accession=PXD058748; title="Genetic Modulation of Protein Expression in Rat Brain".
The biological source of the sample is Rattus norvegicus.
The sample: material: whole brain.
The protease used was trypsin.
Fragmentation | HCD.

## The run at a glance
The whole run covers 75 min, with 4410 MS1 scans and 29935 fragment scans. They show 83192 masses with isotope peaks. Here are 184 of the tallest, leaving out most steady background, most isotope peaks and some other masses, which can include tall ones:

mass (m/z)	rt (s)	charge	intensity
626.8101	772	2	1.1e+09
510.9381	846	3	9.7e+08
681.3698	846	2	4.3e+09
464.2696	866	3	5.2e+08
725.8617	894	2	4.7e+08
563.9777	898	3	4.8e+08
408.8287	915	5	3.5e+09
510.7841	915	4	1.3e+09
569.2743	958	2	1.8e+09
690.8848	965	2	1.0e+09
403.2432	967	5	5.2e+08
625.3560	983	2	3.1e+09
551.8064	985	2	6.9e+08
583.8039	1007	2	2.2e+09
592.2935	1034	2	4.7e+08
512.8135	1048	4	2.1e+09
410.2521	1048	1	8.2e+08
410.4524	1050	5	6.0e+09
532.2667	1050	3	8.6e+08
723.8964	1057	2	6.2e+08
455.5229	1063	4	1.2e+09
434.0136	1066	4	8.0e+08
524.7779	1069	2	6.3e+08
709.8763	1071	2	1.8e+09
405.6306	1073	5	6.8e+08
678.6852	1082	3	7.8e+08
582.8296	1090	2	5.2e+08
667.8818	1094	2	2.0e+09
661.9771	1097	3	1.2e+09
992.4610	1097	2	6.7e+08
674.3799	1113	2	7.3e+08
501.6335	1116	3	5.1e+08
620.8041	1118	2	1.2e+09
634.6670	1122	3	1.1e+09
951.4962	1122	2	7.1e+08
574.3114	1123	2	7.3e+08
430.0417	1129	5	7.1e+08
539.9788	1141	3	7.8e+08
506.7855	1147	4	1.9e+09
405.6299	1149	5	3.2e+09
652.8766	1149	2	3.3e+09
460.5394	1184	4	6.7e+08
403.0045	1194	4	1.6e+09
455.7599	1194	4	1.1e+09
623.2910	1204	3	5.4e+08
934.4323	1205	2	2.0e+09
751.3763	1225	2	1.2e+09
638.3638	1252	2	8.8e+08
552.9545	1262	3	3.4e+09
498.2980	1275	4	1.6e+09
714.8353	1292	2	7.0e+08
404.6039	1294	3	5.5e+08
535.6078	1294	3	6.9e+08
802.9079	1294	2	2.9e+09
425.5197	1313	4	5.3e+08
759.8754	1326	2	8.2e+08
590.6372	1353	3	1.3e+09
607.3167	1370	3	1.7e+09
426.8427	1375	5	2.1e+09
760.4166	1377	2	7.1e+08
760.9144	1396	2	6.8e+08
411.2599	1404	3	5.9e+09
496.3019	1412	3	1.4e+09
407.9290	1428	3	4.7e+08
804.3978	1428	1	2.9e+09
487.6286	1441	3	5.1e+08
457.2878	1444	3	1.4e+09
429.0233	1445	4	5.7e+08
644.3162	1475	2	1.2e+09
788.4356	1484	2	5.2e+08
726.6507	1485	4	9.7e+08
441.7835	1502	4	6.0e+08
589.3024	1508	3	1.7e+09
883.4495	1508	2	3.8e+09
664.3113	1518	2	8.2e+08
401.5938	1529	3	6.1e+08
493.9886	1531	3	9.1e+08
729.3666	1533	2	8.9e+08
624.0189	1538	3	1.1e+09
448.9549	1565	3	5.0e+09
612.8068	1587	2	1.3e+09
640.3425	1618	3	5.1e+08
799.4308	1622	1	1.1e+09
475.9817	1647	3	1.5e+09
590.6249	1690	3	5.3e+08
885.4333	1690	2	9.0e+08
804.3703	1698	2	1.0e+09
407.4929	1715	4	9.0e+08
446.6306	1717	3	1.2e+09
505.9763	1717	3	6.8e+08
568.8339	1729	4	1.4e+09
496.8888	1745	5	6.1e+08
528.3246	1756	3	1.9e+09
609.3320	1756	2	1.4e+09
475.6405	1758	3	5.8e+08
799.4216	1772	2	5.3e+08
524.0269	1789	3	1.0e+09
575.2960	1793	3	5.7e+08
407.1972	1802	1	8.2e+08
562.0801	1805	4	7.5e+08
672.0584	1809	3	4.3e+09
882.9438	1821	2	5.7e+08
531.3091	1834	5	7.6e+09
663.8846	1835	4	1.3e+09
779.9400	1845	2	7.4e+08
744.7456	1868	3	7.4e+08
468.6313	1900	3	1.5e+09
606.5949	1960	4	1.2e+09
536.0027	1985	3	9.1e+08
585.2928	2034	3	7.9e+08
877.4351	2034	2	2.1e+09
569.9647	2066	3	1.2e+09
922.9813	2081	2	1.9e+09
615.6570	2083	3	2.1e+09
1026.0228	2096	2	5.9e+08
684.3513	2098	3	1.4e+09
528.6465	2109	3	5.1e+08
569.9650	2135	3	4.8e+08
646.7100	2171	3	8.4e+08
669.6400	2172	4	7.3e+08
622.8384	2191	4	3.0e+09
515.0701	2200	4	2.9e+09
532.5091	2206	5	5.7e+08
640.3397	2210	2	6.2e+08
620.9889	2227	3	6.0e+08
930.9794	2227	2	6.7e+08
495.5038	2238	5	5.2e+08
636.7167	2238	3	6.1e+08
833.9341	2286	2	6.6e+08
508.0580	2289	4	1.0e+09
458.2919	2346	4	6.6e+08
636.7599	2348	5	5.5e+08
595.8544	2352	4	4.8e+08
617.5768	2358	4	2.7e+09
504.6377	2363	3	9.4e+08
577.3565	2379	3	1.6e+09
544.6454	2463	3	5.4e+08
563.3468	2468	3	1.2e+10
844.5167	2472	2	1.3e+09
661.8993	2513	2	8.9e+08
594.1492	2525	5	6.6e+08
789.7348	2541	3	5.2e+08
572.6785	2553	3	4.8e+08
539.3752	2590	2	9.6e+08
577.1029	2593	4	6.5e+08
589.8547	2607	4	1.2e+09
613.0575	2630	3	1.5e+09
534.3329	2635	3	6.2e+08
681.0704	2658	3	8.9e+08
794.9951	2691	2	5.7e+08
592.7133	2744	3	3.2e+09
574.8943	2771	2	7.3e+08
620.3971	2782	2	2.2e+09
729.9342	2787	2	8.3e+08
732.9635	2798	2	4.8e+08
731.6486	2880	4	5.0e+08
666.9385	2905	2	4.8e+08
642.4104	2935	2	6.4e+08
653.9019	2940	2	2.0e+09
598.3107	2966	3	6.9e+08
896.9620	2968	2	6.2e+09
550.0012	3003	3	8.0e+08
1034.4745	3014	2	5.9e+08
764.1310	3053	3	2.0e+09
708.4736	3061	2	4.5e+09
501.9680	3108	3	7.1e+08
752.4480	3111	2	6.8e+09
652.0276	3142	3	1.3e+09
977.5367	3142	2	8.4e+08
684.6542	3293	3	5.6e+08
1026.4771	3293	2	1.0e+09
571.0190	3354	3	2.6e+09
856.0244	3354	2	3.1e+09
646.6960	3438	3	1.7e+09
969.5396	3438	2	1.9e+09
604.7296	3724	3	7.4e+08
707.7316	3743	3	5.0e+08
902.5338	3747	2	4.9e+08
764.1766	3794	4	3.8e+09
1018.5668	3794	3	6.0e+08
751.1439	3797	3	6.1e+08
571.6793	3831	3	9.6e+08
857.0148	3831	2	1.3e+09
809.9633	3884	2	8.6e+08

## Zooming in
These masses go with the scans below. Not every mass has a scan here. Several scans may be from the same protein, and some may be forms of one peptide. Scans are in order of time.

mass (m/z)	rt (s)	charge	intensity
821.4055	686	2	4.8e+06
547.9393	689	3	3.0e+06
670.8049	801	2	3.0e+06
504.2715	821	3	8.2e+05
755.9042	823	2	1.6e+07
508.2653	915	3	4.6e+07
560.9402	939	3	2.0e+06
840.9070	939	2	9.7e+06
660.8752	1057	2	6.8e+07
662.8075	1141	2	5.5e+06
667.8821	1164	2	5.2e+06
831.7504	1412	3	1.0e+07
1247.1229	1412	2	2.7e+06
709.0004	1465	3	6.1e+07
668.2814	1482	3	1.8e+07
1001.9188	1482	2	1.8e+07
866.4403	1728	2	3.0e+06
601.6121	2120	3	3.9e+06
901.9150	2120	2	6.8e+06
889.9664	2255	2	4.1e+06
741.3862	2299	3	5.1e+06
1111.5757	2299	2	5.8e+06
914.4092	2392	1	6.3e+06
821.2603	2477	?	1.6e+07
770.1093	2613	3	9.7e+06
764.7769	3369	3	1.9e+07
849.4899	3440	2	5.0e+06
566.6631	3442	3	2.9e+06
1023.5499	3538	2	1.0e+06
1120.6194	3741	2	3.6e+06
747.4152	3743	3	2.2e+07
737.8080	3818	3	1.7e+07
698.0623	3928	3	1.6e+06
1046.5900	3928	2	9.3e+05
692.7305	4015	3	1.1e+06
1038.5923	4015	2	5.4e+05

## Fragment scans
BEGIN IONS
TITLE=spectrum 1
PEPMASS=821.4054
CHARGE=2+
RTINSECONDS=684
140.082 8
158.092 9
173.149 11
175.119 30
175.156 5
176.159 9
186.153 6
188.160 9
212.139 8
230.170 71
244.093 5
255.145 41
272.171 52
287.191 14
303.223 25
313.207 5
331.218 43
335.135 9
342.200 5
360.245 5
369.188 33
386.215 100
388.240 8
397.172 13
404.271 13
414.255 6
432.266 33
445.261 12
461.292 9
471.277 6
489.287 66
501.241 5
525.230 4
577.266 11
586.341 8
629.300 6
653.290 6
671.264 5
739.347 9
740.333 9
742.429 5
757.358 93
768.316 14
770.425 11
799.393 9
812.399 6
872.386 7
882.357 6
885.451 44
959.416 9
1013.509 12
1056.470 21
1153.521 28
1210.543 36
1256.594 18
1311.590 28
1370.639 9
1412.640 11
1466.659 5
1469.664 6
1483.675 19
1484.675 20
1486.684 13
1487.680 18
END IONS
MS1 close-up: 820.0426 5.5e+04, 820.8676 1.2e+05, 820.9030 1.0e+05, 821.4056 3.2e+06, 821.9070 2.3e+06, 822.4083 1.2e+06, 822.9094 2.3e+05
Peak assignments: y3+ at 386.22, y6+ at 757.36, tag ion at 230.17, b3+ at 489.29, y2+ at 272.17, b7+ at 885.45, b1+ at 331.22, y2-NH3+ at 255.15, y11+ at 1210.54, b2+ at 432.27, y3-NH3+ at 369.19, y1+ at 175.12, y10+ at 1153.52, y12+ at 1311.59, a1+ at 303.22, y9+ at 1056.47, b10+ at 1256.59, int(PPSD) at 397.17, a2+ at 404.27, b8+ at 1013.51, b6+ at 770.43, y10++ at 577.27, y1-NH3+ at 158.09, y8+ at 959.42, y6-NH3+ at 740.33, a3+ at 461.29, b11+ at 1370.64, y6-H2O+ at 739.35, b4+ at 586.34, y7+ at 872.39, y5+ at 629.30, b3-H2O+ at 471.28, int(PPSDQQ) at 653.29, parent-H2O++ at 812.40, b2-H2O+ at 414.26, a6+ at 742.43, int(DQ) at 244.09, y4+ at 501.24, int(PSDQQD) at 671.26, int(PPSDQ) at 525.23
Sequences that fit:
- [+229.1629]-TTGPPSDQQDNPR | 0.99
Source protein: Neuferricin (Cyb5d2, Q6AY62)

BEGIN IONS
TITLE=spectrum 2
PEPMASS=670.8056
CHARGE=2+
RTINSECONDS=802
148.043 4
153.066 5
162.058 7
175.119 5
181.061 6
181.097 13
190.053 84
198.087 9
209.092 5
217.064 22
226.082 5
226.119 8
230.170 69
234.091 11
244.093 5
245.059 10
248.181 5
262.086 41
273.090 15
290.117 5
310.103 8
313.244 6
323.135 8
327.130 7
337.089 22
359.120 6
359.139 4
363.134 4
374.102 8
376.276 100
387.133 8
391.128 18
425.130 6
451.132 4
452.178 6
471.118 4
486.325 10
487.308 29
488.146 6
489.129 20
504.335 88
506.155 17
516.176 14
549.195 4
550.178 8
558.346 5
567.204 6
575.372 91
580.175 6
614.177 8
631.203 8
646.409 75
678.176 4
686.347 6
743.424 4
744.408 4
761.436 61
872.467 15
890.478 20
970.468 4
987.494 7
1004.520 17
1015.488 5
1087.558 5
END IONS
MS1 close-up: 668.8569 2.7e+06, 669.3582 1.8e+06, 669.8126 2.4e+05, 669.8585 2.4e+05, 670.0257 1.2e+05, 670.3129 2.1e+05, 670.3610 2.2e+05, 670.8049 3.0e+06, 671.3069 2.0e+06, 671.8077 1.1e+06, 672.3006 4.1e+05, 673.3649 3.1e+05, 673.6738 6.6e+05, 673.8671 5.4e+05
Peak assignments: y1+ at 376.28, y3+ at 575.37, y2+ at 504.34, b1+ at 190.05, y4+ at 646.41, tag ion at 230.17, y5+ at 761.44, int(M[+15.9949]N) at 262.09, y2-NH3+ at 487.31, b2+ at 337.09, y6+ at 890.48, int(M[+15.9949]NE) at 391.13, int(M[+15.9949]NED) at 506.16, y7+ at 1004.52, y6-H2O+ at 872.47, b2-CH4SO+ at 273.09, b4-CH4SO+ at 516.18, int(M[+15.9949]N-CO) at 234.09, y2-H2O+ at 486.33, b5-CH4SO+ at 631.20, b3-CH4SO+ at 387.13, y7-NH3+ at 987.49, a1+ at 162.06, int(NED) at 359.12, b4+ at 580.18, int(NE-H2O) at 226.08, y8-CH4SO+ at 1087.56, y3-NH3+ at 558.35, int(NE) at 244.09, y5-NH3+ at 744.41, y5-H2O+ at 743.42, b5-NH3+ at 678.18, b3+ at 451.13
Sequences that fit:
- [+42.0106]-M[+15.9949]M[+15.9949]NEDAAQK[+229.1629] | 0.99
Source protein: Ankyrin 2 (Ank2, F1M5N3)

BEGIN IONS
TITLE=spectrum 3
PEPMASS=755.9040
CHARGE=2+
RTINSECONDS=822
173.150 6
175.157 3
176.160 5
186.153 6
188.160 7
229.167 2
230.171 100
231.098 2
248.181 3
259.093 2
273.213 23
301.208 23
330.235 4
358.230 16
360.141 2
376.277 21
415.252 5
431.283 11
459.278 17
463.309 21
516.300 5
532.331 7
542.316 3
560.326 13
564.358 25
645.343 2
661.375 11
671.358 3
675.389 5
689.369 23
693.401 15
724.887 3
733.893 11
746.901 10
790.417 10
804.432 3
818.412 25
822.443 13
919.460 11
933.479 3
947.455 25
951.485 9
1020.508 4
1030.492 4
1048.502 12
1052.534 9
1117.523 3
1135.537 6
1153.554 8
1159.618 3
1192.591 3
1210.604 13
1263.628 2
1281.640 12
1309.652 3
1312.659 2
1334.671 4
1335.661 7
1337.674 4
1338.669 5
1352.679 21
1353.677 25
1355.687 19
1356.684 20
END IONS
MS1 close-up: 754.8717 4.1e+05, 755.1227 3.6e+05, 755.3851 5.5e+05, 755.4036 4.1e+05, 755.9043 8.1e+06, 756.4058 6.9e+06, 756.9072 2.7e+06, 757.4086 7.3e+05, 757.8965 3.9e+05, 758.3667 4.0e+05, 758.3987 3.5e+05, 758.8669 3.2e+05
Peak assignments: tag ion at 230.17, y3+ at 564.36, b6+ at 818.41, b7+ at 947.46, b5+ at 689.37, b1+ at 301.21, a1+ at 273.21, y1+ at 376.28, y2+ at 463.31, b3+ at 459.28, b2+ at 358.23, y4+ at 693.40, y9+ at 1210.60, b4+ at 560.33, y5+ at 822.44, b8+ at 1048.50, a5+ at 661.38, a7+ at 919.46, a3+ at 431.28, a6+ at 790.42, parent-H2O++ at 746.90, y7+ at 1052.53, y6+ at 951.49, a4+ at 532.33, b9+ at 1135.54, y4-H2O+ at 675.39, a8+ at 1020.51, a2+ at 330.24, b8-H2O+ at 1030.49, b9-H2O+ at 1117.52, b5-H2O+ at 671.36, b4-H2O+ at 542.32, y5-H2O+ at 804.43, y9-H2O+ at 1192.59, y6-H2O+ at 933.48, int(EE) at 259.09, int(TEE) at 360.14, int(TE) at 231.10
Sequences that fit:
- [+229.1629]-AGTTEEETSK[+229.1629] | 0.99
Source protein: Diacylglycerol kinase theta (Dgkq, D3ZEY4)

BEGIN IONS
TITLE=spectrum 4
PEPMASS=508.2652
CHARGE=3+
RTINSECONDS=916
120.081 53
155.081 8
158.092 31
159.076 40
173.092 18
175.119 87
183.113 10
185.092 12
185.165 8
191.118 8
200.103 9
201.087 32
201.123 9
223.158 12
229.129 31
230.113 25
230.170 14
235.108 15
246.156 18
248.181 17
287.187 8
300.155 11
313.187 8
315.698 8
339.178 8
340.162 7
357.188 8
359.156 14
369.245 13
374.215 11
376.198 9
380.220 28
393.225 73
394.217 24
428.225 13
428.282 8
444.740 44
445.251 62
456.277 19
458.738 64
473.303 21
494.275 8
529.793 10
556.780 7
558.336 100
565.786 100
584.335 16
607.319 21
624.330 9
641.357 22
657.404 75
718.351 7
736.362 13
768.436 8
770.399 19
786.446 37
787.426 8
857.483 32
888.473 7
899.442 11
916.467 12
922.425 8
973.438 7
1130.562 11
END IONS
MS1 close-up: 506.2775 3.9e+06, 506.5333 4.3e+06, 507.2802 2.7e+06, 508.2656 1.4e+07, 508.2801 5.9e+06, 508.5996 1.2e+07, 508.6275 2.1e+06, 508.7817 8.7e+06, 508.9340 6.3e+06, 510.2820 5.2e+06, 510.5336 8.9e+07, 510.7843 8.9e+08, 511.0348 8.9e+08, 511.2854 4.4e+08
Peak assignments: b8++ at 565.79, y1+ at 175.12, y3+ at 393.23, b6++ at 458.74, immonium F at 120.08, y1-NH3+ at 158.09, y2-NH3+ at 229.13, b5++ at 394.22, b4-NH3+ at 641.36, y5+ at 607.32, b2+ at 473.30, b2-NH3+ at 456.28, b5-NH3+ at 770.40, y2+ at 246.16, b3-NH3+ at 584.34, tag ion at 230.17, y6+ at 736.36, b6+ at 916.47, b8+ at 1130.56, b6-NH3+ at 899.44, y3-NH3+ at 376.20, y8+ at 922.43, b5+ at 787.43, y6-H2O+ at 718.35, a6+ at 888.47, b8-H2O++ at 556.78
Sequences that fit:
- [+229.1629]-RSQGEEVDFAR | 0.99
Source protein: N(G),N(G)-dimethylarginine dimethylaminohydrolase 1 (Ddah1, O08557)

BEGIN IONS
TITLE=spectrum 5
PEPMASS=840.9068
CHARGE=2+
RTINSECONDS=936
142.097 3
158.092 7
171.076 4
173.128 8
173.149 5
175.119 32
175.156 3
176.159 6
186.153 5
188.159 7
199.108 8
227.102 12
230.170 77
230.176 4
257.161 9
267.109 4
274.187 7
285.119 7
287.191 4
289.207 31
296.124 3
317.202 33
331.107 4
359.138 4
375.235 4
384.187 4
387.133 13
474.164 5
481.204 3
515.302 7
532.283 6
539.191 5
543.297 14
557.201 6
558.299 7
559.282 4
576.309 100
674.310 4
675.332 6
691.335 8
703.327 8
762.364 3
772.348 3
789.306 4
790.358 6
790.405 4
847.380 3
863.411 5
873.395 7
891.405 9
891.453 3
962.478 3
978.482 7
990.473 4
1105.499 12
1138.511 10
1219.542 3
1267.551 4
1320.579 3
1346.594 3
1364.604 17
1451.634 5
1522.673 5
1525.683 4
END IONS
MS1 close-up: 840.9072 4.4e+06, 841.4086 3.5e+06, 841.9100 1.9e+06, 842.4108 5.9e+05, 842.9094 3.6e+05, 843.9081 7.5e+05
Peak assignments: y6+ at 576.31, tag ion at 230.17, b1+ at 317.20, y1+ at 175.12, a1+ at 289.21, y13+ at 1364.60, b3+ at 543.30, int(PEC[+57.0215]) at 387.13, int(PE) at 227.10, b8+ at 1105.50, y11+ at 1138.51, b6+ at 891.41, y2-NH3+ at 257.16, b4+ at 703.33, int(PE-CO) at 199.11, y7+ at 691.34, b6-H2O+ at 873.40, y1-NH3+ at 158.09, y6-H2O+ at 558.30, a3+ at 515.30, y2+ at 274.19, y10+ at 978.48, a4+ at 675.33, b5+ at 790.36, int(PEC[+57.0215]S) at 474.16, a6+ at 863.41, y12+ at 1267.55, y8+ at 790.41, b7+ at 990.47, y6-NH3+ at 559.28, y3+ at 375.24, y7-NH3+ at 674.31, b10+ at 1219.54, a7+ at 962.48, y13-H2O+ at 1346.59, a5+ at 762.36, b5-H2O+ at 772.35, y9+ at 891.45
Sequences that fit:
- [+229.1629]-SPEC[+57.0215]STVDGGSTVR | 0.99
Source protein: Protein phosphatase 1 regulatory subunit (Ppp1r12c, A0A0G2K4R1)

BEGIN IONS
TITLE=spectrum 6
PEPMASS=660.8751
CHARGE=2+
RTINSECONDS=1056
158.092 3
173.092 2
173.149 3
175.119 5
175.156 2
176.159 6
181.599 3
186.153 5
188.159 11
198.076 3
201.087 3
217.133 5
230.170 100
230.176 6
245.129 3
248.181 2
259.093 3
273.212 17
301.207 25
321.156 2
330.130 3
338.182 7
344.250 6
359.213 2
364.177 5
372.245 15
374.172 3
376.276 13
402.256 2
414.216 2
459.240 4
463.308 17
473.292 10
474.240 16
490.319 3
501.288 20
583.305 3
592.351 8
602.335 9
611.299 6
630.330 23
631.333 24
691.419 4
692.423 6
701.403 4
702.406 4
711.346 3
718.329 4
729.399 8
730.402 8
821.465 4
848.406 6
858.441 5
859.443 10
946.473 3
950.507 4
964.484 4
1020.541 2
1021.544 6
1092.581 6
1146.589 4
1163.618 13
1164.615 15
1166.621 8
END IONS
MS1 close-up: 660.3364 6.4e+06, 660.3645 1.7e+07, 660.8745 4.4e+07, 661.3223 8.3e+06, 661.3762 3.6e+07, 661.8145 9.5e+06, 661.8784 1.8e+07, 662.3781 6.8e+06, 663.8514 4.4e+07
Peak assignments: tag ion at 230.17, b1+ at 301.21, b4+ at 630.33, b3+ at 501.29, a1+ at 273.21, y2+ at 463.31, b2+ at 372.25, y1+ at 376.28, a3+ at 473.29, a4+ at 602.34, y3+ at 592.35, b5+ at 729.40, a2+ at 344.25, b6+ at 858.44, y4+ at 691.42, a5+ at 701.40, int(AEE) at 330.13, y7+ at 1020.54
Sequences that fit:
- [+229.1629]-AAEEVESK[+229.1629] | 0.99
Source protein: Coiled-coil-helix-coiled-coil-helix domain containing 3 (Chchd3, A0A8I6AD55)

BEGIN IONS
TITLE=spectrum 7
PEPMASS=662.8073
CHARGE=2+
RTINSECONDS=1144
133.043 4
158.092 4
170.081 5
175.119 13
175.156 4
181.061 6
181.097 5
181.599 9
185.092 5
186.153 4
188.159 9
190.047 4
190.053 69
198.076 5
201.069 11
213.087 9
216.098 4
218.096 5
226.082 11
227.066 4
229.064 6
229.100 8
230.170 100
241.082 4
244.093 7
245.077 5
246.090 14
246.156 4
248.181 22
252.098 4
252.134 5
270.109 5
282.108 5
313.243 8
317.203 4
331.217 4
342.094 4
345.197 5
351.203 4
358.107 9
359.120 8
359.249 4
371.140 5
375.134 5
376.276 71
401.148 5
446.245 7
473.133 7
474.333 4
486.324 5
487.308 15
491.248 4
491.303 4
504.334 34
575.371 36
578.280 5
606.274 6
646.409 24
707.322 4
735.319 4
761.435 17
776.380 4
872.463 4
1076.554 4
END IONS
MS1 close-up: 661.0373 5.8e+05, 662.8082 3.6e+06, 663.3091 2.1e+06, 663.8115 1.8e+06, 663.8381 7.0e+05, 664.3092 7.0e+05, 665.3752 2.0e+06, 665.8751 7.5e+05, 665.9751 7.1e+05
Against scan 2, this peptide measures about 16.00 Da lighter. The peaks in common include that scan's b1+, y1+, y2+, y3+, y4+ and y5+.
Peak assignments: tag ion at 230.17, y1+ at 376.28, b1+ at 190.05, y3+ at 575.37, y2+ at 504.33, y4+ at 646.41, y5+ at 761.44, y2-NH3+ at 487.31, int(NED) at 359.12, b3-CH4SO+ at 371.14, int(MNE) at 375.13, y2-H2O+ at 486.32, y1-NH3+ at 359.25, y6-H2O+ at 872.46
Sequences that fit:
- [+42.0106]-M[+15.9949]MNEDAAQK[+229.1629] | 0.98
Source protein: Ankyrin 2 (Ank2, F1M5N3)

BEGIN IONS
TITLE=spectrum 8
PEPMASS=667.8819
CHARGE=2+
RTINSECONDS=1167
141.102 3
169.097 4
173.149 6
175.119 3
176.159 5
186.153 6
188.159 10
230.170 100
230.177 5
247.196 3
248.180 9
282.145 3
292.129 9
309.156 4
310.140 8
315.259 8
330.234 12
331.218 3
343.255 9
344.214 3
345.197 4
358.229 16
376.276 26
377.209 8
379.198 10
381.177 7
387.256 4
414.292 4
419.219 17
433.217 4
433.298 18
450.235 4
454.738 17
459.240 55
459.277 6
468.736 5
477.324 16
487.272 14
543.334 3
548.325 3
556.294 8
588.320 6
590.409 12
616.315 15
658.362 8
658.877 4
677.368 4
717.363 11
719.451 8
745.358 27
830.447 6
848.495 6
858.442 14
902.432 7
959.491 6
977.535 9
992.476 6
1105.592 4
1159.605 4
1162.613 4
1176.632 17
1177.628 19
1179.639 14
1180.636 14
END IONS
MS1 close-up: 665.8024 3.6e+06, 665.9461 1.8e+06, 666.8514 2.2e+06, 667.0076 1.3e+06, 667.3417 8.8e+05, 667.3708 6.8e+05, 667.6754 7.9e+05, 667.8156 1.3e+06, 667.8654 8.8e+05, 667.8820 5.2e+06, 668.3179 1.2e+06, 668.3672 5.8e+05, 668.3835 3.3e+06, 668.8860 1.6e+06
Peak assignments: tag ion at 230.17, b4+ at 745.36, y1+ at 376.28, y2+ at 477.32, b1+ at 358.23, b3+ at 616.32, b2+ at 487.27, b5+ at 858.44, y3+ at 590.41, a1+ at 330.23, a4+ at 717.36, y6+ at 977.54, y4+ at 719.45, y5+ at 848.50, a2+ at 459.28, a5+ at 830.45, b6+ at 959.49, a3+ at 588.32, parent-H2O++ at 658.88
Sequences that fit:
- [+229.1629]-QEEELTK[+229.1629] | 0.80
- [+229.1629]-QEEEITK[+229.1629] | 0.20
Source protein: UBX domain-containing protein 4 (Ubxn4, Q5HZY0)

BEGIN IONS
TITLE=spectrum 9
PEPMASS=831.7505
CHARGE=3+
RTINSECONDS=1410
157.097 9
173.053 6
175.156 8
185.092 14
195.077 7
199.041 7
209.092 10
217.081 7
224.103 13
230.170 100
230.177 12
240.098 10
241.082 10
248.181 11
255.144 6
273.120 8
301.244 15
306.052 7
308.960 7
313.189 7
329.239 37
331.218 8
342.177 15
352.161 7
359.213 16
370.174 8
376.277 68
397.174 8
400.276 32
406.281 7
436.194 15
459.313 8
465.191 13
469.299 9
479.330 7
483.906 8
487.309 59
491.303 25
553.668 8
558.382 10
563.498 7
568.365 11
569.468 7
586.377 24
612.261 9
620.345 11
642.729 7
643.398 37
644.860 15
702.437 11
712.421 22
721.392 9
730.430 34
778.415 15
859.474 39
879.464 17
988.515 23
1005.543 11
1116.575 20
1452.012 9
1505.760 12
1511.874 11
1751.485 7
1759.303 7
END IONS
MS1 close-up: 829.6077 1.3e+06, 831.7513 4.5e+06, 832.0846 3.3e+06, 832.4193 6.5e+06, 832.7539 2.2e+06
Peak assignments: tag ion at 230.17, y1+ at 376.28, b3+ at 487.31, b7+ at 859.47, b5+ at 643.40, b1+ at 329.24, b6+ at 730.43, b2+ at 400.28, y2+ at 491.30, b4+ at 586.38, b8+ at 988.52, b6-H2O+ at 712.42, b9+ at 1116.58, y6+ at 879.46, a1+ at 301.24, y5+ at 778.42, int(PS) at 185.09, y3+ at 620.35, a6+ at 702.44, b4-H2O+ at 568.37, a4+ at 558.38, b3-H2O+ at 469.30, y4+ at 721.39, int(VG) at 157.10, a3+ at 459.31, int(QPSG) at 370.17, int(SGGA) at 273.12, int(SE) at 217.08
Sequences that fit:
- [+229.1629]-VASVGSEEQPSGGAETGTEDK[+229.1629] | 0.99
Source protein: Mitochondrial poly(A) polymerase (Mtpap, D3ZPN5)

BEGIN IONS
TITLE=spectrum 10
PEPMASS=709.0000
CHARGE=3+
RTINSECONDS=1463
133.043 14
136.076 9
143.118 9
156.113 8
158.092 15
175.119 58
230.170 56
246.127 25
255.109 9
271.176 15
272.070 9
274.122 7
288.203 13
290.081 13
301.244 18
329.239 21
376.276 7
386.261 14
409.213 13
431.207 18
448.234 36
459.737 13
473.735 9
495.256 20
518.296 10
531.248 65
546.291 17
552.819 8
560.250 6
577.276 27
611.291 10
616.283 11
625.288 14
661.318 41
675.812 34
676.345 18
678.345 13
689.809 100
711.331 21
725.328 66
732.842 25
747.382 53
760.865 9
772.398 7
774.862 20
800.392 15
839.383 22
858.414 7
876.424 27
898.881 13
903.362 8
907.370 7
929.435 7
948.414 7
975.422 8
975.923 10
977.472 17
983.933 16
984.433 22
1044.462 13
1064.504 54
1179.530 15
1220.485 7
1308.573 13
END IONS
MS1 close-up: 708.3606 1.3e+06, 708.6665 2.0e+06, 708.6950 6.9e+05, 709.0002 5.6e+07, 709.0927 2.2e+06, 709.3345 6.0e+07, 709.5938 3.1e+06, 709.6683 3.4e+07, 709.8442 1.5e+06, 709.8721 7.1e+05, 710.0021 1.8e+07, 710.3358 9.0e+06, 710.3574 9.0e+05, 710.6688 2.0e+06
Peak assignments: b10++ at 689.81, b11++ at 725.33, b7++ at 531.25, y1+ at 175.12, tag ion at 230.17, y9+ at 1064.50, y6+ at 747.38, b4+ at 661.32, y3+ at 448.23, y7+ at 876.42, y4+ at 577.28, y12++ at 732.84, int(C[+57.0215]L-CO) at 246.13, b13++ at 839.38, b1+ at 329.24, b12++ at 774.86, y5+ at 676.35, y3-NH3+ at 431.21, a1+ at 301.24, b3+ at 546.29, y8+ at 977.47, b5-NH3+ at 800.39, y1-NH3+ at 158.09, y2-NH3+ at 271.18, y10+ at 1179.53, b2+ at 386.26, b9++ at 625.29, immonium C(cam) at 133.04, b7-NH3+ at 1044.46, y2+ at 288.20, y15++ at 898.88, y11+ at 1308.57, int(EC[+57.0215]) at 290.08, b5++ at 409.21, b9-H2O++ at 616.28, a3+ at 518.30, b6++ at 473.74, int(EC[+57.0215]-H2O) at 272.07, int(C[+57.0215]L) at 274.12, b6-NH3+ at 929.44, y7-H2O+ at 858.41, y4-NH3+ at 560.25
Sequences that fit:
- [+229.1629]-VGC[+57.0215]DREDSTEAVEC[+57.0215]LR | 0.99
Source protein: Neuroligin-2 (Nlgn2, Q62888)

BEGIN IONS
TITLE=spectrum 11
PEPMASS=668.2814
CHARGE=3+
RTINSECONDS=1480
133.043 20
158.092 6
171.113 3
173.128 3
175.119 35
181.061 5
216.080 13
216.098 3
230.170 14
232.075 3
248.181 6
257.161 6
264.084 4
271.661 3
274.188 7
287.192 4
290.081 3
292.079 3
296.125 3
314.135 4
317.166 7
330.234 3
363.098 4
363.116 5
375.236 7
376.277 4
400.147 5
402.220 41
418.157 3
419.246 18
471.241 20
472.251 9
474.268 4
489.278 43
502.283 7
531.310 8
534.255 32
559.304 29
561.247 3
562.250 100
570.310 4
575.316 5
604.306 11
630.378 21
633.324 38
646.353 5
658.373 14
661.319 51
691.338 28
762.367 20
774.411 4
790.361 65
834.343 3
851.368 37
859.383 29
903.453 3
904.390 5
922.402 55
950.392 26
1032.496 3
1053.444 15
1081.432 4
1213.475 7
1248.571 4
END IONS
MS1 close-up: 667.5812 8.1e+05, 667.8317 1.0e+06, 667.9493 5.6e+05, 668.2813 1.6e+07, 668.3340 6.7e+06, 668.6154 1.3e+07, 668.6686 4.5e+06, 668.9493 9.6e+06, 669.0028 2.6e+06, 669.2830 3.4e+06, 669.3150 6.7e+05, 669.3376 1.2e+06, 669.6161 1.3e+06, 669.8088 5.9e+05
Peak assignments: b3+ at 562.25, b5+ at 790.36, y8+ at 922.40, b4+ at 661.32, y4+ at 489.28, b2+ at 402.22, a4+ at 633.32, y7+ at 851.37, y1+ at 175.12, a3+ at 534.26, y6+ at 691.34, b6+ at 950.39, a5+ at 762.37, immonium C(cam) at 133.04, y9+ at 1053.44, tag ion at 230.17, y5+ at 604.31, y4-NH3+ at 472.25, y2+ at 274.19, y10+ at 1213.48, y3+ at 375.24, y1-NH3+ at 158.09, y2-NH3+ at 257.16, int(C[+57.0215]MA) at 363.12, y8-H2O+ at 904.39, int(C[+57.0215]M-CO) at 264.08, b7+ at 1081.43, int(C[+57.0215]SD) at 363.10, b1+ at 287.19, int(C[+57.0215]M) at 292.08, int(AC[+57.0215]) at 232.08, int(EC[+57.0215]) at 290.08, y7-NH3+ at 834.34, int(SDNT) at 418.16, int(NT) at 216.10
Sequences that fit:
- [+229.1629]-GDC[+57.0215]VEC[+57.0215]MAC[+57.0215]SDNTVR | 0.99
Source protein: Mannose-6-phosphate isomerase (Mpi, Q68FX1)

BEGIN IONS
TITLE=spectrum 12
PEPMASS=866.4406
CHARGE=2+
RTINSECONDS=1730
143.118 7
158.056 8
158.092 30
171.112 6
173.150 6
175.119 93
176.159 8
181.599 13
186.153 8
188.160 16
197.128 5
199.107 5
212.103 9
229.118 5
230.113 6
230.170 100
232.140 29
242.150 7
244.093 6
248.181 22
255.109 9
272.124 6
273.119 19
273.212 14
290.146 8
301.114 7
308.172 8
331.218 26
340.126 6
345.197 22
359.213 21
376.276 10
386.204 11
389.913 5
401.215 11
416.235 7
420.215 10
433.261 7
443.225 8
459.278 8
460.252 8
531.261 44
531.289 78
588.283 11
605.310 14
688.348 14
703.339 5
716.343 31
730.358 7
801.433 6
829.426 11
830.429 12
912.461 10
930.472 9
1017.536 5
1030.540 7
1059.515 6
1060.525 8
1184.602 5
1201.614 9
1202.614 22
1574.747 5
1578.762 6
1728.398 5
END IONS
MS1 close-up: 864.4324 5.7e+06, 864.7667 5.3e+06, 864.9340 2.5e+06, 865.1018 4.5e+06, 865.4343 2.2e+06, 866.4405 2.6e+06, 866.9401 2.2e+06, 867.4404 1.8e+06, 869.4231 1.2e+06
Peak assignments: tag ion at 230.17, y1+ at 175.12, y5+ at 531.29, b3+ at 531.26, b5+ at 716.34, y1-NH3+ at 158.09, a1+ at 331.22, b1+ at 359.21, y2-NH3+ at 273.12, a5+ at 688.35, b6+ isotope at 830.43, b6+ at 829.43, b4+ at 588.28, y3-NH3+ at 386.20, b7-H2O+ at 912.46, y12+ at 1201.61, b7+ at 930.47, y4-NH3+ at 443.23, y4+ at 460.25, y2+ at 290.15, int(QL) at 242.15, int(GL-CO) at 143.12, b2+ at 416.24, int(DGQ) at 301.11, int(GDA) at 244.09, a6+ at 801.43, int(VGD) at 272.12, int(GL) at 171.11, int(LD) at 229.12, y7+ at 703.34, y12-NH3+ at 1184.60
Sequences that fit:
- [+229.1629]-EGDGQLTVGDAGLDR | 0.99
Source protein: Protocadherin-8 (Pcdh8, D3ZE55)

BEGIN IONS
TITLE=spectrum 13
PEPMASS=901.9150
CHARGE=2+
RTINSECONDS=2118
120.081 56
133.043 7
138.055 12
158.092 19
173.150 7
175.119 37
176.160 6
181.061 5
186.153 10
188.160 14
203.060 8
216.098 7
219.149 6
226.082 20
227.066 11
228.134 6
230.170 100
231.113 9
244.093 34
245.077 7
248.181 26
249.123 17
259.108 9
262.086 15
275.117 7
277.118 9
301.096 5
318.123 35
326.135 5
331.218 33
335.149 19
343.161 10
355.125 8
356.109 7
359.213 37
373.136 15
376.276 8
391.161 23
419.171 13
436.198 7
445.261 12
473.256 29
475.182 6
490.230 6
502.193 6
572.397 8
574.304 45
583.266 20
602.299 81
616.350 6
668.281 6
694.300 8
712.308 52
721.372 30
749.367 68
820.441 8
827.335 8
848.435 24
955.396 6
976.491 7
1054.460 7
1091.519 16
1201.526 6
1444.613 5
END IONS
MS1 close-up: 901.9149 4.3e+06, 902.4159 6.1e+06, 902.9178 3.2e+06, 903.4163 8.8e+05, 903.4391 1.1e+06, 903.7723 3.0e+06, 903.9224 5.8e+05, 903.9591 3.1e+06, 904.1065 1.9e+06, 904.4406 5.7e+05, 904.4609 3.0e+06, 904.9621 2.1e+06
Peak assignments: tag ion at 230.17, b3+ at 602.30, b4+ at 749.37, immonium F at 120.08, y5+ at 712.31, a3+ at 574.30, y1+ at 175.12, b1+ at 359.21, y2-NH3+ at 318.12, int(NE) at 244.09, a1+ at 331.22, a4+ at 721.37, b2+ at 473.26, b5+ at 848.44, int(NEF) at 391.16, y4+ at 583.27, int(NE-H2O) at 226.08, y1-NH3+ at 158.09, y2+ at 335.15, int(FT) at 249.12, b7+ at 1091.52, int(QDE) at 373.14, int(TC[+57.0215]) at 262.09, y3-NH3+ at 419.17, a2+ at 445.26, int(DE-H2O) at 227.07, int(VQD) at 343.16, int(FT-H2O) at 231.11, int(EF) at 277.12, int(EF-H2O) at 259.11, int(QDE-H2O) at 355.13, a5+ at 820.44, y5-H2O+ at 694.30, y6+ at 827.34, immonium C(cam) at 133.04, y3+ at 436.20, b6+ at 976.49, int(NE-CO) at 216.10, int(DE) at 245.08, y8+ at 1054.46, y9+ at 1201.53, y7+ at 955.40, int(VQ) at 228.13, int(NEFV) at 490.23, y11+ at 1444.61
Sequences that fit:
- [+229.1629]-ENEFVQDEFTC[+57.0215]R | 0.99
Source protein: Metabotropic glutamate receptor 1 (Grm1, P23385)

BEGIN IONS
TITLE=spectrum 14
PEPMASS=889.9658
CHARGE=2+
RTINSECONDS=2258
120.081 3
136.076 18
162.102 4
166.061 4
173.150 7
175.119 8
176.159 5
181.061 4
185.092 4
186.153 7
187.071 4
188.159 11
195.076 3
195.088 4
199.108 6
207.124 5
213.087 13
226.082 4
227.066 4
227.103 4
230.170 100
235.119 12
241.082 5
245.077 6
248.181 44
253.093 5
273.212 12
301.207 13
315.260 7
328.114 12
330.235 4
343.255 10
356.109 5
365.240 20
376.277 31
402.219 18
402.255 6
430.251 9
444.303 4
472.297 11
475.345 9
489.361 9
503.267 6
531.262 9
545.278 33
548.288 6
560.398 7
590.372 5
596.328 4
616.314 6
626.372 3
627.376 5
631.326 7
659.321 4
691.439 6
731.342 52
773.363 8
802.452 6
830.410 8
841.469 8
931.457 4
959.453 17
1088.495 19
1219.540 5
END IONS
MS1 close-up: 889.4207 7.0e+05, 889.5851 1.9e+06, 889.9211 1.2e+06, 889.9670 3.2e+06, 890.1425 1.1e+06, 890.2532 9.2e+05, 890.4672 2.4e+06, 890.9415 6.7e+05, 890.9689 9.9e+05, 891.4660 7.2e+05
Peak assignments: tag ion at 230.17, b5+ at 731.34, b3+ at 545.28, y1+ at 376.28, b8+ at 1088.50, b7+ at 959.45, b1+ at 301.21, a1+ at 273.21, y2+ at 489.36, b2+ at 430.25, b6+ at 830.41, y3+ at 560.40, b4+ at 616.31, a2+ at 402.26, y4+ at 691.44, b9+ at 1219.54, a7+ at 931.46
Sequences that fit:
- [+229.1629]-AEDADVEEMALK[+229.1629] | 0.99
Source protein: O-phosphoseryl-tRNA(Sec) selenium transferase (Sepsecs, A6IJH3)

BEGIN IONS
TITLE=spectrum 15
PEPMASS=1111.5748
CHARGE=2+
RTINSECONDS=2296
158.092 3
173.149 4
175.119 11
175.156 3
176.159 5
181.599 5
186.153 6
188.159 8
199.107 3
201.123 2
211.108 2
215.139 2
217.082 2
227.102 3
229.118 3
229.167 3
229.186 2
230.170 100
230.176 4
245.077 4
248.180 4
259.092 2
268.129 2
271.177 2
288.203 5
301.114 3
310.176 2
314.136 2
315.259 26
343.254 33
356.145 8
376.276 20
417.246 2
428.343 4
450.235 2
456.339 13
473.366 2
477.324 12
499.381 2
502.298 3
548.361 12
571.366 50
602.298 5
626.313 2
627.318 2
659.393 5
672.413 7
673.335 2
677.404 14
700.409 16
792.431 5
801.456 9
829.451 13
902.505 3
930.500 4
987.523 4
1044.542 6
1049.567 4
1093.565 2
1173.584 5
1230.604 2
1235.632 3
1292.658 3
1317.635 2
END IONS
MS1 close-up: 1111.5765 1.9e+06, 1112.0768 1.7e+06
Peak assignments: tag ion at 230.17, b3+ at 571.37, b1+ at 343.25, a1+ at 315.26, y1+ at 376.28, b4+ at 700.41, y4+ at 677.40, b2+ at 456.34, b5+ at 829.45, y2+ at 477.32, y3+ at 548.36, a5+ at 801.46, a4+ at 672.41, b8+ at 1044.54, y5+ at 792.43, y4-H2O+ at 659.39, b9+ at 1173.58, b6+ at 930.50, y8+ at 1049.57, a2+ at 428.34, int(DE) at 245.08, b7+ at 987.52, int(GGEG) at 301.11, int(LD) at 229.12, y11+ at 1292.66, a6+ at 902.51, y10+ at 1235.63, int(EE) at 259.09, b10+ at 1230.60, b11+ at 1317.64, int(SL) at 201.12, int(DE-CO) at 217.08
Sequences that fit:
- [+229.1629]-LLDEETGGEGSLDEATK[+229.1629] | 0.99
Source protein: RCG51505, isoform CRA_a (Palm3, A6IYB5)

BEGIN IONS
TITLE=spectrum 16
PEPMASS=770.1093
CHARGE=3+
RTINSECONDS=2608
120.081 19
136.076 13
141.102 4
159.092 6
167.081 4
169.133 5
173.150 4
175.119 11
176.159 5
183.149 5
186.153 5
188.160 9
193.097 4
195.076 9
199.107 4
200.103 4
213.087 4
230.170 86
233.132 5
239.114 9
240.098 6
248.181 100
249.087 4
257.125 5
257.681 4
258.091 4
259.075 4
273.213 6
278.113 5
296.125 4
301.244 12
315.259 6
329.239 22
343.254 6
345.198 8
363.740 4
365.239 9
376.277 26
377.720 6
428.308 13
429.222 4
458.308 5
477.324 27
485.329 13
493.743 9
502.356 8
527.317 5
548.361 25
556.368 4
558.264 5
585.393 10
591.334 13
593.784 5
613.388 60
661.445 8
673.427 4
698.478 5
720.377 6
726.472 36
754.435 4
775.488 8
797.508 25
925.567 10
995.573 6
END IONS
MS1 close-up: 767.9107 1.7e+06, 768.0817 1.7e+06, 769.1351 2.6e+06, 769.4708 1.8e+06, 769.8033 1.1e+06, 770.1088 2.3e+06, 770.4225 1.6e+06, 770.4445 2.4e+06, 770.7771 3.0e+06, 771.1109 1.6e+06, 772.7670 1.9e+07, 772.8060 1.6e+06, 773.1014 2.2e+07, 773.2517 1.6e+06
Peak assignments: tag ion at 230.17, b4+ at 613.39, b5+ at 726.47, y2+ at 477.32, y1+ at 376.28, b6+ at 797.51, y3+ at 548.36, b1+ at 329.24, immonium Y at 136.08, b3+ at 485.33, b2+ at 428.31, a1+ at 301.24, a4+ at 585.39, b7+ at 925.57, y4+ at 661.45, y5+ at 775.49, y7+ at 995.57, a5+ at 698.48
Sequences that fit:
- [+229.1629]-VVGQLAQQM[+15.9949]IGYNLATK[+229.1629] | 0.99
Source protein: Succinate--CoA ligase [GDP-forming] subunit beta, mitochondrial (Suclg2, A0A8I6AHY6)

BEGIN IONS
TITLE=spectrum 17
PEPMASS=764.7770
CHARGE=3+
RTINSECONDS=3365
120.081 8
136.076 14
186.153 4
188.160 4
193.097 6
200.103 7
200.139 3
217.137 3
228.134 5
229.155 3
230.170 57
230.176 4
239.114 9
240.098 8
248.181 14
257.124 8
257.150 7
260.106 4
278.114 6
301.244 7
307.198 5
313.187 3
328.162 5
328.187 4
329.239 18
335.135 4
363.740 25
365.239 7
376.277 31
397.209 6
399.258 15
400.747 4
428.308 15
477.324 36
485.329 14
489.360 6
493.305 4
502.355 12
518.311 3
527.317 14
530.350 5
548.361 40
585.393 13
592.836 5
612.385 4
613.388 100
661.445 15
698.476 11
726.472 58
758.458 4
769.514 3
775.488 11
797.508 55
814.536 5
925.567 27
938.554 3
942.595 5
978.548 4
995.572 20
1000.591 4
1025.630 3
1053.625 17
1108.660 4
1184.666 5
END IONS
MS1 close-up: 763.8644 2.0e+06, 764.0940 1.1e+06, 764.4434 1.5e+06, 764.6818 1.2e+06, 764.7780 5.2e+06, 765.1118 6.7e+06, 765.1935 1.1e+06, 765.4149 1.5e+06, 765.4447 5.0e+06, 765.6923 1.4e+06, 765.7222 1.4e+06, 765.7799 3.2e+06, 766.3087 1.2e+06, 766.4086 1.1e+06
Against scan 16, the neutral mass is about 16.00 Da lighter. Recurring here: scan 16's b6+, b7+, y1+, y2+, y3+, y4+, y5+ and y7+.
Peak assignments: b4+ at 613.39, b5+ at 726.47, tag ion at 230.17, b6+ at 797.51, y3+ at 548.36, y2+ at 477.32, y1+ at 376.28, b7+ at 925.57, y7+ at 995.57, b1+ at 329.24, b8+ at 1053.63, b2+ at 428.31, y4+ at 661.45, b3+ at 485.33, immonium Y at 136.08, a4+ at 585.39, y5+ at 775.49, a5+ at 698.48, int(QQ) at 257.12, a1+ at 301.24, int(AQ) at 200.10, int(YN) at 278.11, b9+ at 1184.67, int(NL) at 228.13, int(AQQ) at 328.16, y3-H2O+ at 530.35, y8+ at 1108.66, y7-NH3+ at 978.55, y5-NH3+ at 758.46, int(GYN) at 335.14, int(QM) at 260.11, y6+ at 938.55, int(NL-CO) at 200.14, a6+ at 769.51, int(QLA) at 313.19, a8+ at 1025.63
Sequences that fit:
- [+229.1629]-VVGQLAQQMIGYNLATK[+229.1629] | 0.99
Source protein: Succinate--CoA ligase [GDP-forming] subunit beta, mitochondrial (Suclg2, A0A8I6AHY6)

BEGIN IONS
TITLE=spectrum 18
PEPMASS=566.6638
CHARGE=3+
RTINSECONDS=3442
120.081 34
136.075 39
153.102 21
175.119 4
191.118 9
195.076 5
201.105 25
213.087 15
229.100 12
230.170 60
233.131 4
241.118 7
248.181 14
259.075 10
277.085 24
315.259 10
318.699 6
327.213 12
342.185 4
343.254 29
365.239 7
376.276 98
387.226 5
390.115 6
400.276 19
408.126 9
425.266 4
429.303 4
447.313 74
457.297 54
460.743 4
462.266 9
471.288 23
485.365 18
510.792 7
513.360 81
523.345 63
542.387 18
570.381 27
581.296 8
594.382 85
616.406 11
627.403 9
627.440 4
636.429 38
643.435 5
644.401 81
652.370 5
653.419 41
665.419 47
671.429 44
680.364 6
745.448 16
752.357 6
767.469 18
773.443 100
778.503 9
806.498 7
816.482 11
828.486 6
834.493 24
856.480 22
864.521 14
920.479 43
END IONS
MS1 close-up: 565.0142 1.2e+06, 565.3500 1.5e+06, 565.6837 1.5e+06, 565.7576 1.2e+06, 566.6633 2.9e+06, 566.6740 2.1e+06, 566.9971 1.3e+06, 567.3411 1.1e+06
Peak assignments: b5+ at 773.44, y1+ at 376.28, y3+ at 594.38, b3+ at 513.36, b4+ at 644.40, y2+ at 447.31, tag ion at 230.17, y4+ at 665.42, b6+ at 920.48, immonium F at 120.08, b1+ at 343.25, int(EM[+15.9949]) at 277.09, b6-CH4SO+ at 856.48, b2+ at 400.28, a3+ at 485.37, a5+ at 745.45, a4+ at 616.41, int(EM[+15.9949]-H2O) at 259.08, a1+ at 315.26, int(MEM[+15.9949]) at 408.13, y5+ at 778.50, int(MEM[+15.9949]-H2O) at 390.12, y2-H2O+ at 429.30
Sequences that fit:
- [+229.1629]-LGLMEM[+15.9949]IAFAK[+229.1629] | 0.99
Source protein: Glycerol-3-phosphate dehydrogenase [NAD(+)], cytoplasmic (Gpd1, O35077)

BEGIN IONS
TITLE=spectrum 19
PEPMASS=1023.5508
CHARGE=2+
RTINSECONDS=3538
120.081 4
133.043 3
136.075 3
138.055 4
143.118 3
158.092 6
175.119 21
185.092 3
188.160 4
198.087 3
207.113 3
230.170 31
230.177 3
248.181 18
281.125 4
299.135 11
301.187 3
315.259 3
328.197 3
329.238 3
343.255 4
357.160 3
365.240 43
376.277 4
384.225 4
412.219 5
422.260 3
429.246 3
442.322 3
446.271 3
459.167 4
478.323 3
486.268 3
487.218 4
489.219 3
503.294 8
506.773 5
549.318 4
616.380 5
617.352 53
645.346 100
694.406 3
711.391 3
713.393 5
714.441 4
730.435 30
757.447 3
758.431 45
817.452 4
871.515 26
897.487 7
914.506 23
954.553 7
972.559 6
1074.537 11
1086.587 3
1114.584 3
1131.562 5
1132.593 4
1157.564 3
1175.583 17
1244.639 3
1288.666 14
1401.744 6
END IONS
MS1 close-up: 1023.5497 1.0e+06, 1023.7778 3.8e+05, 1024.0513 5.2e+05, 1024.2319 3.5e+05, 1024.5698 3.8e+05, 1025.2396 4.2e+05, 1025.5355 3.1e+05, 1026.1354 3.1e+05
Peak assignments: y6+ at 758.43, tag ion at 230.17, b6+ at 730.44, y7+ at 871.52, y1+ at 175.12, b10+ at 1175.58, b11+ at 1288.67, y1-NH3+ at 158.09, b1+ at 343.26, a1+ at 315.26, b2+ at 442.32, immonium C(cam) at 133.04, b10-H2O+ at 1157.56
Sequences that fit:
- [+229.1629]-LVGGSSVC[+57.0215]EGIAEVRQR | 0.30
Source protein: T-cell surface glycoprotein CD5 (Cd5, P51882), if the peptide is right

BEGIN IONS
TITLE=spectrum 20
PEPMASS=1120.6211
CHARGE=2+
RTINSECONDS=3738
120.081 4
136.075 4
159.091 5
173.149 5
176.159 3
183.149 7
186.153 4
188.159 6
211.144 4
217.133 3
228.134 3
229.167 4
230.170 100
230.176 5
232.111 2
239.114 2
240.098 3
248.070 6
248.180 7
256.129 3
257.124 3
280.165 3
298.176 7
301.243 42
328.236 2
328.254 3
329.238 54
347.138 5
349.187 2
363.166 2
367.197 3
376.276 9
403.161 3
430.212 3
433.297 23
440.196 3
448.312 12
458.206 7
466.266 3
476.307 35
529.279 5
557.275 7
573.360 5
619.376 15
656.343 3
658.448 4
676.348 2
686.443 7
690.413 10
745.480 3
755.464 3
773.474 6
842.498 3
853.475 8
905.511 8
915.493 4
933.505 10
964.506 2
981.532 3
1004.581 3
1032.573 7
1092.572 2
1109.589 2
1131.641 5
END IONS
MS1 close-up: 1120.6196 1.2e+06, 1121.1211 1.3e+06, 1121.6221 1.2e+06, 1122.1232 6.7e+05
Peak assignments: tag ion at 230.17, b1+ at 329.24, a1+ at 301.24, b2+ at 476.31, y2+ at 433.30, y3+ at 619.38, a2+ at 448.31, y4+ at 690.41, b6+ at 933.51, y1+ at 376.28, y5+ at 853.48, a6+ at 905.51, int(PLS) at 298.18, int(PLSC[+57.0215]) at 458.21, int(PLSC[+57.0215]V) at 557.28, b7+ at 1032.57, int(PL-CO) at 183.15, b4+ at 686.44, int(SC[+57.0215]) at 248.07, b5+ at 773.47, b8+ at 1131.64, int(SC[+57.0215]V) at 347.14, b3+ at 573.36, immonium W at 159.09, a4+ at 658.45, int(PL) at 211.14, immonium F at 120.08, immonium Y at 136.08, b6-H2O+ at 915.49, a7+ at 1004.58, int(PLS-H2O) at 280.17, int(PLSC[+57.0215]VV) at 656.34, b5-H2O+ at 755.46, y6+ at 981.53, int(VQ) at 228.13, a5+ at 745.48, int(QQ) at 257.12, int(QYA) at 363.17, y7-NH3+ at 1092.57, y6-NH3+ at 964.51, y7+ at 1109.59
Sequences that fit:
- [+229.1629]-VFPLSC[+57.0215]VVQQYAWGK[+229.1629] | 0.99
Source protein: Mannose-6-phosphate isomerase (Mpi, Q68FX1)

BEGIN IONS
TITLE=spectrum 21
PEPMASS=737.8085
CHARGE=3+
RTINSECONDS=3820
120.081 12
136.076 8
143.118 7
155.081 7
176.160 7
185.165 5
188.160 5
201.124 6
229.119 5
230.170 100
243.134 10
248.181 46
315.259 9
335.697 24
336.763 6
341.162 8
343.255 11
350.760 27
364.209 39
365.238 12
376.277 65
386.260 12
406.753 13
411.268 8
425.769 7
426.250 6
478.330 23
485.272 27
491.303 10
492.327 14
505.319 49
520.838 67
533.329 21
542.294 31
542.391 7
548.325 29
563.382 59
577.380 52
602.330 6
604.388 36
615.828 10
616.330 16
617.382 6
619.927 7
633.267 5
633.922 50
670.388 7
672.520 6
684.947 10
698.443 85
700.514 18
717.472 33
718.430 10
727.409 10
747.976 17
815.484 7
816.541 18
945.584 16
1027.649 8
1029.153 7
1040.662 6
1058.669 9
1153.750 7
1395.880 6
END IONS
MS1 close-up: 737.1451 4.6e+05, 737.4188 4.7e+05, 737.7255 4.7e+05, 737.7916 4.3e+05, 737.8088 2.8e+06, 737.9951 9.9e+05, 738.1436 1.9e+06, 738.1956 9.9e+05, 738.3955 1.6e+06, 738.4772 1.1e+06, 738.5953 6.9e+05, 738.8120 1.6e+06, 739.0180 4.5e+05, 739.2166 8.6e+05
Peak assignments: tag ion at 230.17, b8++ at 698.44, b5++ at 520.84, y1+ at 376.28, b6++ at 577.38, b7++ at 633.92, y2+ at 505.32, y3+ at 604.39, y4+ at 717.47, b2++ at 350.76, b2+ at 700.51, y5+ at 816.54, b9++ at 747.98, y6+ at 945.58, b4++ at 492.33, b1+ at 343.26, int(LE) at 243.13, y7+ at 1058.67, a1+ at 315.26, int(PWG) at 341.16, b6+ at 1153.75, a2+ at 672.52, b8+ at 1395.88, int(EV-CO) at 201.12, b5+ at 1040.66, int(EV) at 229.12
Sequences that fit:
- [+229.1629]-LK[+229.1629]PWGLLEVLVEK[+229.1629] | 0.99
Source protein: SRSF protein kinase 1 (Srpk1, A0A9K3Y6Q8)

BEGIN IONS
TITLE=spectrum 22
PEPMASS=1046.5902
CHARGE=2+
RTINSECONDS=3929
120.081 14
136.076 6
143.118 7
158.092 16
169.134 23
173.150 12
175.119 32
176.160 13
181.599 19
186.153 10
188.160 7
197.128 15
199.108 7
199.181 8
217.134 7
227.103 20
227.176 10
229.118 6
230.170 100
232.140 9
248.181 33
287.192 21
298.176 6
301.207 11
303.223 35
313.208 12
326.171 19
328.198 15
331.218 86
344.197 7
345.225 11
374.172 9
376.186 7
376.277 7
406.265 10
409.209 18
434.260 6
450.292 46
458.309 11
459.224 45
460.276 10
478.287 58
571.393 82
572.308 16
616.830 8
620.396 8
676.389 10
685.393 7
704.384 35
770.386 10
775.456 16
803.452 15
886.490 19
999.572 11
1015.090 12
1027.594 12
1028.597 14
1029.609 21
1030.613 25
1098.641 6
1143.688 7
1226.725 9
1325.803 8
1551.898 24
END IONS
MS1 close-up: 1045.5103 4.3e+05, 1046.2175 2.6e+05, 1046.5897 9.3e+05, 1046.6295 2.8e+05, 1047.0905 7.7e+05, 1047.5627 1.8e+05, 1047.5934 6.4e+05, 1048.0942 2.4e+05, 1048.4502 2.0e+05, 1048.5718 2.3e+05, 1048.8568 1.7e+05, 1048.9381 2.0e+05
Peak assignments: tag ion at 230.17, b1+ at 331.22, y5+ at 571.39, b2+ at 478.29, a2+ at 450.29, int(PVFD) at 459.22, a1+ at 303.22, b4+ at 704.38, y1+ at 175.12, y9+ isotope at 1030.61, int(PV-CO) at 169.13, y9+ at 1029.61, int(PE) at 227.10, int(PEV) at 326.17, b6-CH4SO+ at 886.49, int(PVFDI) at 572.31, a5+ at 775.46, y1-NH3+ at 158.09, b5+ at 803.45, y3-NH3+ at 328.20, int(PV) at 197.13, immonium F at 120.08, y4+ at 458.31, b7-CH4SO+ at 999.57, y3+ at 345.23, a4+ at 676.39, b2-H2O+ at 460.28, int(IL) at 227.18, y2+ at 232.14, int(FPE) at 374.17, int(IL-CO) at 199.18, int(PE-CO) at 199.11, int(PVF) at 344.20, int(FDI) at 376.19, int(PVFDIL) at 685.39, int(EV) at 229.12
Sequences that fit:
- [+229.1629]-TFPEVM[+15.9949]IPVFDILLGR | 0.99
Source protein: Ubiquitin conjugation factor E4 A (Ube4a, Q6P7A2)

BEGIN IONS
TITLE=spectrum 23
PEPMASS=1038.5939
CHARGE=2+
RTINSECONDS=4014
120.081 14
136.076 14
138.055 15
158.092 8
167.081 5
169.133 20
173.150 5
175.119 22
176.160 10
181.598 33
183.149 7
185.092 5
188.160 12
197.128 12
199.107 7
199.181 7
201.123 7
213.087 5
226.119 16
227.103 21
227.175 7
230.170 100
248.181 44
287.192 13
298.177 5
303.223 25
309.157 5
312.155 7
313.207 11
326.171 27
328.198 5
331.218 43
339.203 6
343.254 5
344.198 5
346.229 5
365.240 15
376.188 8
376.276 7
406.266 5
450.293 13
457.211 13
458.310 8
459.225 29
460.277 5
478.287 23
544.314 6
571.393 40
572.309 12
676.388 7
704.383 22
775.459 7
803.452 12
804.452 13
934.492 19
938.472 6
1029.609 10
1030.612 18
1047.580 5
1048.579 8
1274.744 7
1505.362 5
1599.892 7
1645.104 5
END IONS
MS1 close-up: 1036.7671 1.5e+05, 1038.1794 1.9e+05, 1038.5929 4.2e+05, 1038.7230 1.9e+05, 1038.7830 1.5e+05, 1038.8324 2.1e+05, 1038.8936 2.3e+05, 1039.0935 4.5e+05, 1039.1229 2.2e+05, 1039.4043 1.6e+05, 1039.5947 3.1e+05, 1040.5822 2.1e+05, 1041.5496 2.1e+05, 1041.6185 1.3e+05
Relative to scan 22, the neutral mass is about 15.99 Da lighter. Shared peaks include scan 22's b1+, b2+, b4+, b5+, y1+, y4+, y5+ and y9+.
Peak assignments: tag ion at 230.17, b1+ at 331.22, y5+ at 571.39, int(PVFD) at 459.23, int(PEV) at 326.17, a1+ at 303.22, b2+ at 478.29, y1+ at 175.12, b4+ at 704.38, b6+ at 934.49, immonium F at 120.08, a2+ at 450.29, int(PEVM) at 457.21, int(PVFDI) at 572.31, b5+ at 803.45, y9+ at 1029.61, y4+ at 458.31, y1-NH3+ at 158.09, int(FDI) at 376.19, a5+ at 775.46, a4+ at 676.39, b2-H2O+ at 460.28, y3-NH3+ at 328.20, b7+ at 1047.58, int(PVF) at 344.20
Sequences that fit:
- [+229.1629]-TFPEVMIPVFDILLGR | 0.99
Source protein: Ubiquitin conjugation factor E4 A (Ube4a, Q6P7A2)

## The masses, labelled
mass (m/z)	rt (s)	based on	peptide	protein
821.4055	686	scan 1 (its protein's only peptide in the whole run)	[+229.1629]-TTGPPSDQQDNPR	Cyb5d2 (rests on one peptide)
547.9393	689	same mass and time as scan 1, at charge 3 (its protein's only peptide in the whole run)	[+229.1629]-TTGPPSDQQDNPR	Cyb5d2 (rests on one peptide)
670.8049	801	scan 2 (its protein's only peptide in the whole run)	[+42.0106]-M[+15.9949]M[+15.9949]NEDAAQK[+229.1629]	Ank2 (rests on one peptide)
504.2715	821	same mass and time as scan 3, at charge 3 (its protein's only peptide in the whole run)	[+229.1629]-AGTTEEETSK[+229.1629]	Dgkq (rests on one peptide)
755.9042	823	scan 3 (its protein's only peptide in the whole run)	[+229.1629]-AGTTEEETSK[+229.1629]	Dgkq (rests on one peptide)
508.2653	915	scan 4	[+229.1629]-RSQGEEVDFAR	Ddah1
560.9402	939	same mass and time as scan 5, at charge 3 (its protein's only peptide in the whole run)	[+229.1629]-SPEC[+57.0215]STVDGGSTVR	Ppp1r12c (rests on one peptide)
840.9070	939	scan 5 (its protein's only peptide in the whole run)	[+229.1629]-SPEC[+57.0215]STVDGGSTVR	Ppp1r12c (rests on one peptide)
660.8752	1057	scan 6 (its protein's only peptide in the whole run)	[+229.1629]-AAEEVESK[+229.1629]	Chchd3 (rests on one peptide)
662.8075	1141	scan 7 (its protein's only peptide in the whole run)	[+42.0106]-M[+15.9949]MNEDAAQK[+229.1629]	Ank2 (rests on one peptide)
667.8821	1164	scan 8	[+229.1629]-QEEELTK[+229.1629] (I or L uncertain)	Ubxn4
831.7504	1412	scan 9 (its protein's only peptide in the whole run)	[+229.1629]-VASVGSEEQPSGGAETGTEDK[+229.1629]	Mtpap (rests on one peptide)
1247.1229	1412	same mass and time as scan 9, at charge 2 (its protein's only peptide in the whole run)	[+229.1629]-VASVGSEEQPSGGAETGTEDK[+229.1629]	Mtpap (rests on one peptide)
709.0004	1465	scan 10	[+229.1629]-VGC[+57.0215]DREDSTEAVEC[+57.0215]LR	Nlgn2
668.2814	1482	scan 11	[+229.1629]-GDC[+57.0215]VEC[+57.0215]MAC[+57.0215]SDNTVR	Mpi
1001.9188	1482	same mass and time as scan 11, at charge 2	[+229.1629]-GDC[+57.0215]VEC[+57.0215]MAC[+57.0215]SDNTVR	Mpi
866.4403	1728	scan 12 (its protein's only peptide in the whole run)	[+229.1629]-EGDGQLTVGDAGLDR	Pcdh8 (rests on one peptide)
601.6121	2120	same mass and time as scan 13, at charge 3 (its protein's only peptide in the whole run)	[+229.1629]-ENEFVQDEFTC[+57.0215]R	Grm1 (rests on one peptide)
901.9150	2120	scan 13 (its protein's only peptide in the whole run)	[+229.1629]-ENEFVQDEFTC[+57.0215]R	Grm1 (rests on one peptide)
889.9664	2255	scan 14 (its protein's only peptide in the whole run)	[+229.1629]-AEDADVEEMALK[+229.1629]	Sepsecs (rests on one peptide)
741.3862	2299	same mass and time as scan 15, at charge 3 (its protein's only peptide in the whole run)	[+229.1629]-LLDEETGGEGSLDEATK[+229.1629]	Palm3 (rests on one peptide)
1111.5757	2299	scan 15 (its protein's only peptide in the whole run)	[+229.1629]-LLDEETGGEGSLDEATK[+229.1629]	Palm3 (rests on one peptide)
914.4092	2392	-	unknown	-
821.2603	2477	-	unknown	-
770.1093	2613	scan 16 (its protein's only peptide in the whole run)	[+229.1629]-VVGQLAQQM[+15.9949]IGYNLATK[+229.1629]	Suclg2 (rests on one peptide)
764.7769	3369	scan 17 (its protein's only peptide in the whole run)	[+229.1629]-VVGQLAQQMIGYNLATK[+229.1629]	Suclg2 (rests on one peptide)
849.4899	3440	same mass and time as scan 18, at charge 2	[+229.1629]-LGLMEM[+15.9949]IAFAK[+229.1629]	Gpd1
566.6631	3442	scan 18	[+229.1629]-LGLMEM[+15.9949]IAFAK[+229.1629]	Gpd1
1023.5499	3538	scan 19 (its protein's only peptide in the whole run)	[+229.1629]-LVGGSSVC[+57.0215]EGIAEVRQR (only a guess)	Cd5, if the peptide is right (rests on one peptide)
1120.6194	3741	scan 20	[+229.1629]-VFPLSC[+57.0215]VVQQYAWGK[+229.1629]	Mpi
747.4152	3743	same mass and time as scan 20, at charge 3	[+229.1629]-VFPLSC[+57.0215]VVQQYAWGK[+229.1629]	Mpi
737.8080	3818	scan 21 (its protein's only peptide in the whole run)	[+229.1629]-LK[+229.1629]PWGLLEVLVEK[+229.1629]	Srpk1 (rests on one peptide)
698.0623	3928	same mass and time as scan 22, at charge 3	[+229.1629]-TFPEVM[+15.9949]IPVFDILLGR	Ube4a
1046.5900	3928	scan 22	[+229.1629]-TFPEVM[+15.9949]IPVFDILLGR	Ube4a
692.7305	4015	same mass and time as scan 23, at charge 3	[+229.1629]-TFPEVMIPVFDILLGR	Ube4a
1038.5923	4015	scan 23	[+229.1629]-TFPEVMIPVFDILLGR	Ube4a

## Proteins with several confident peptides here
- Scans 11 and 20: 2 peptides of Mannose-6-phosphate isomerase (Mpi, Q68FX1). These scans cover residues 6-20 and 281-295 of its 423 residues.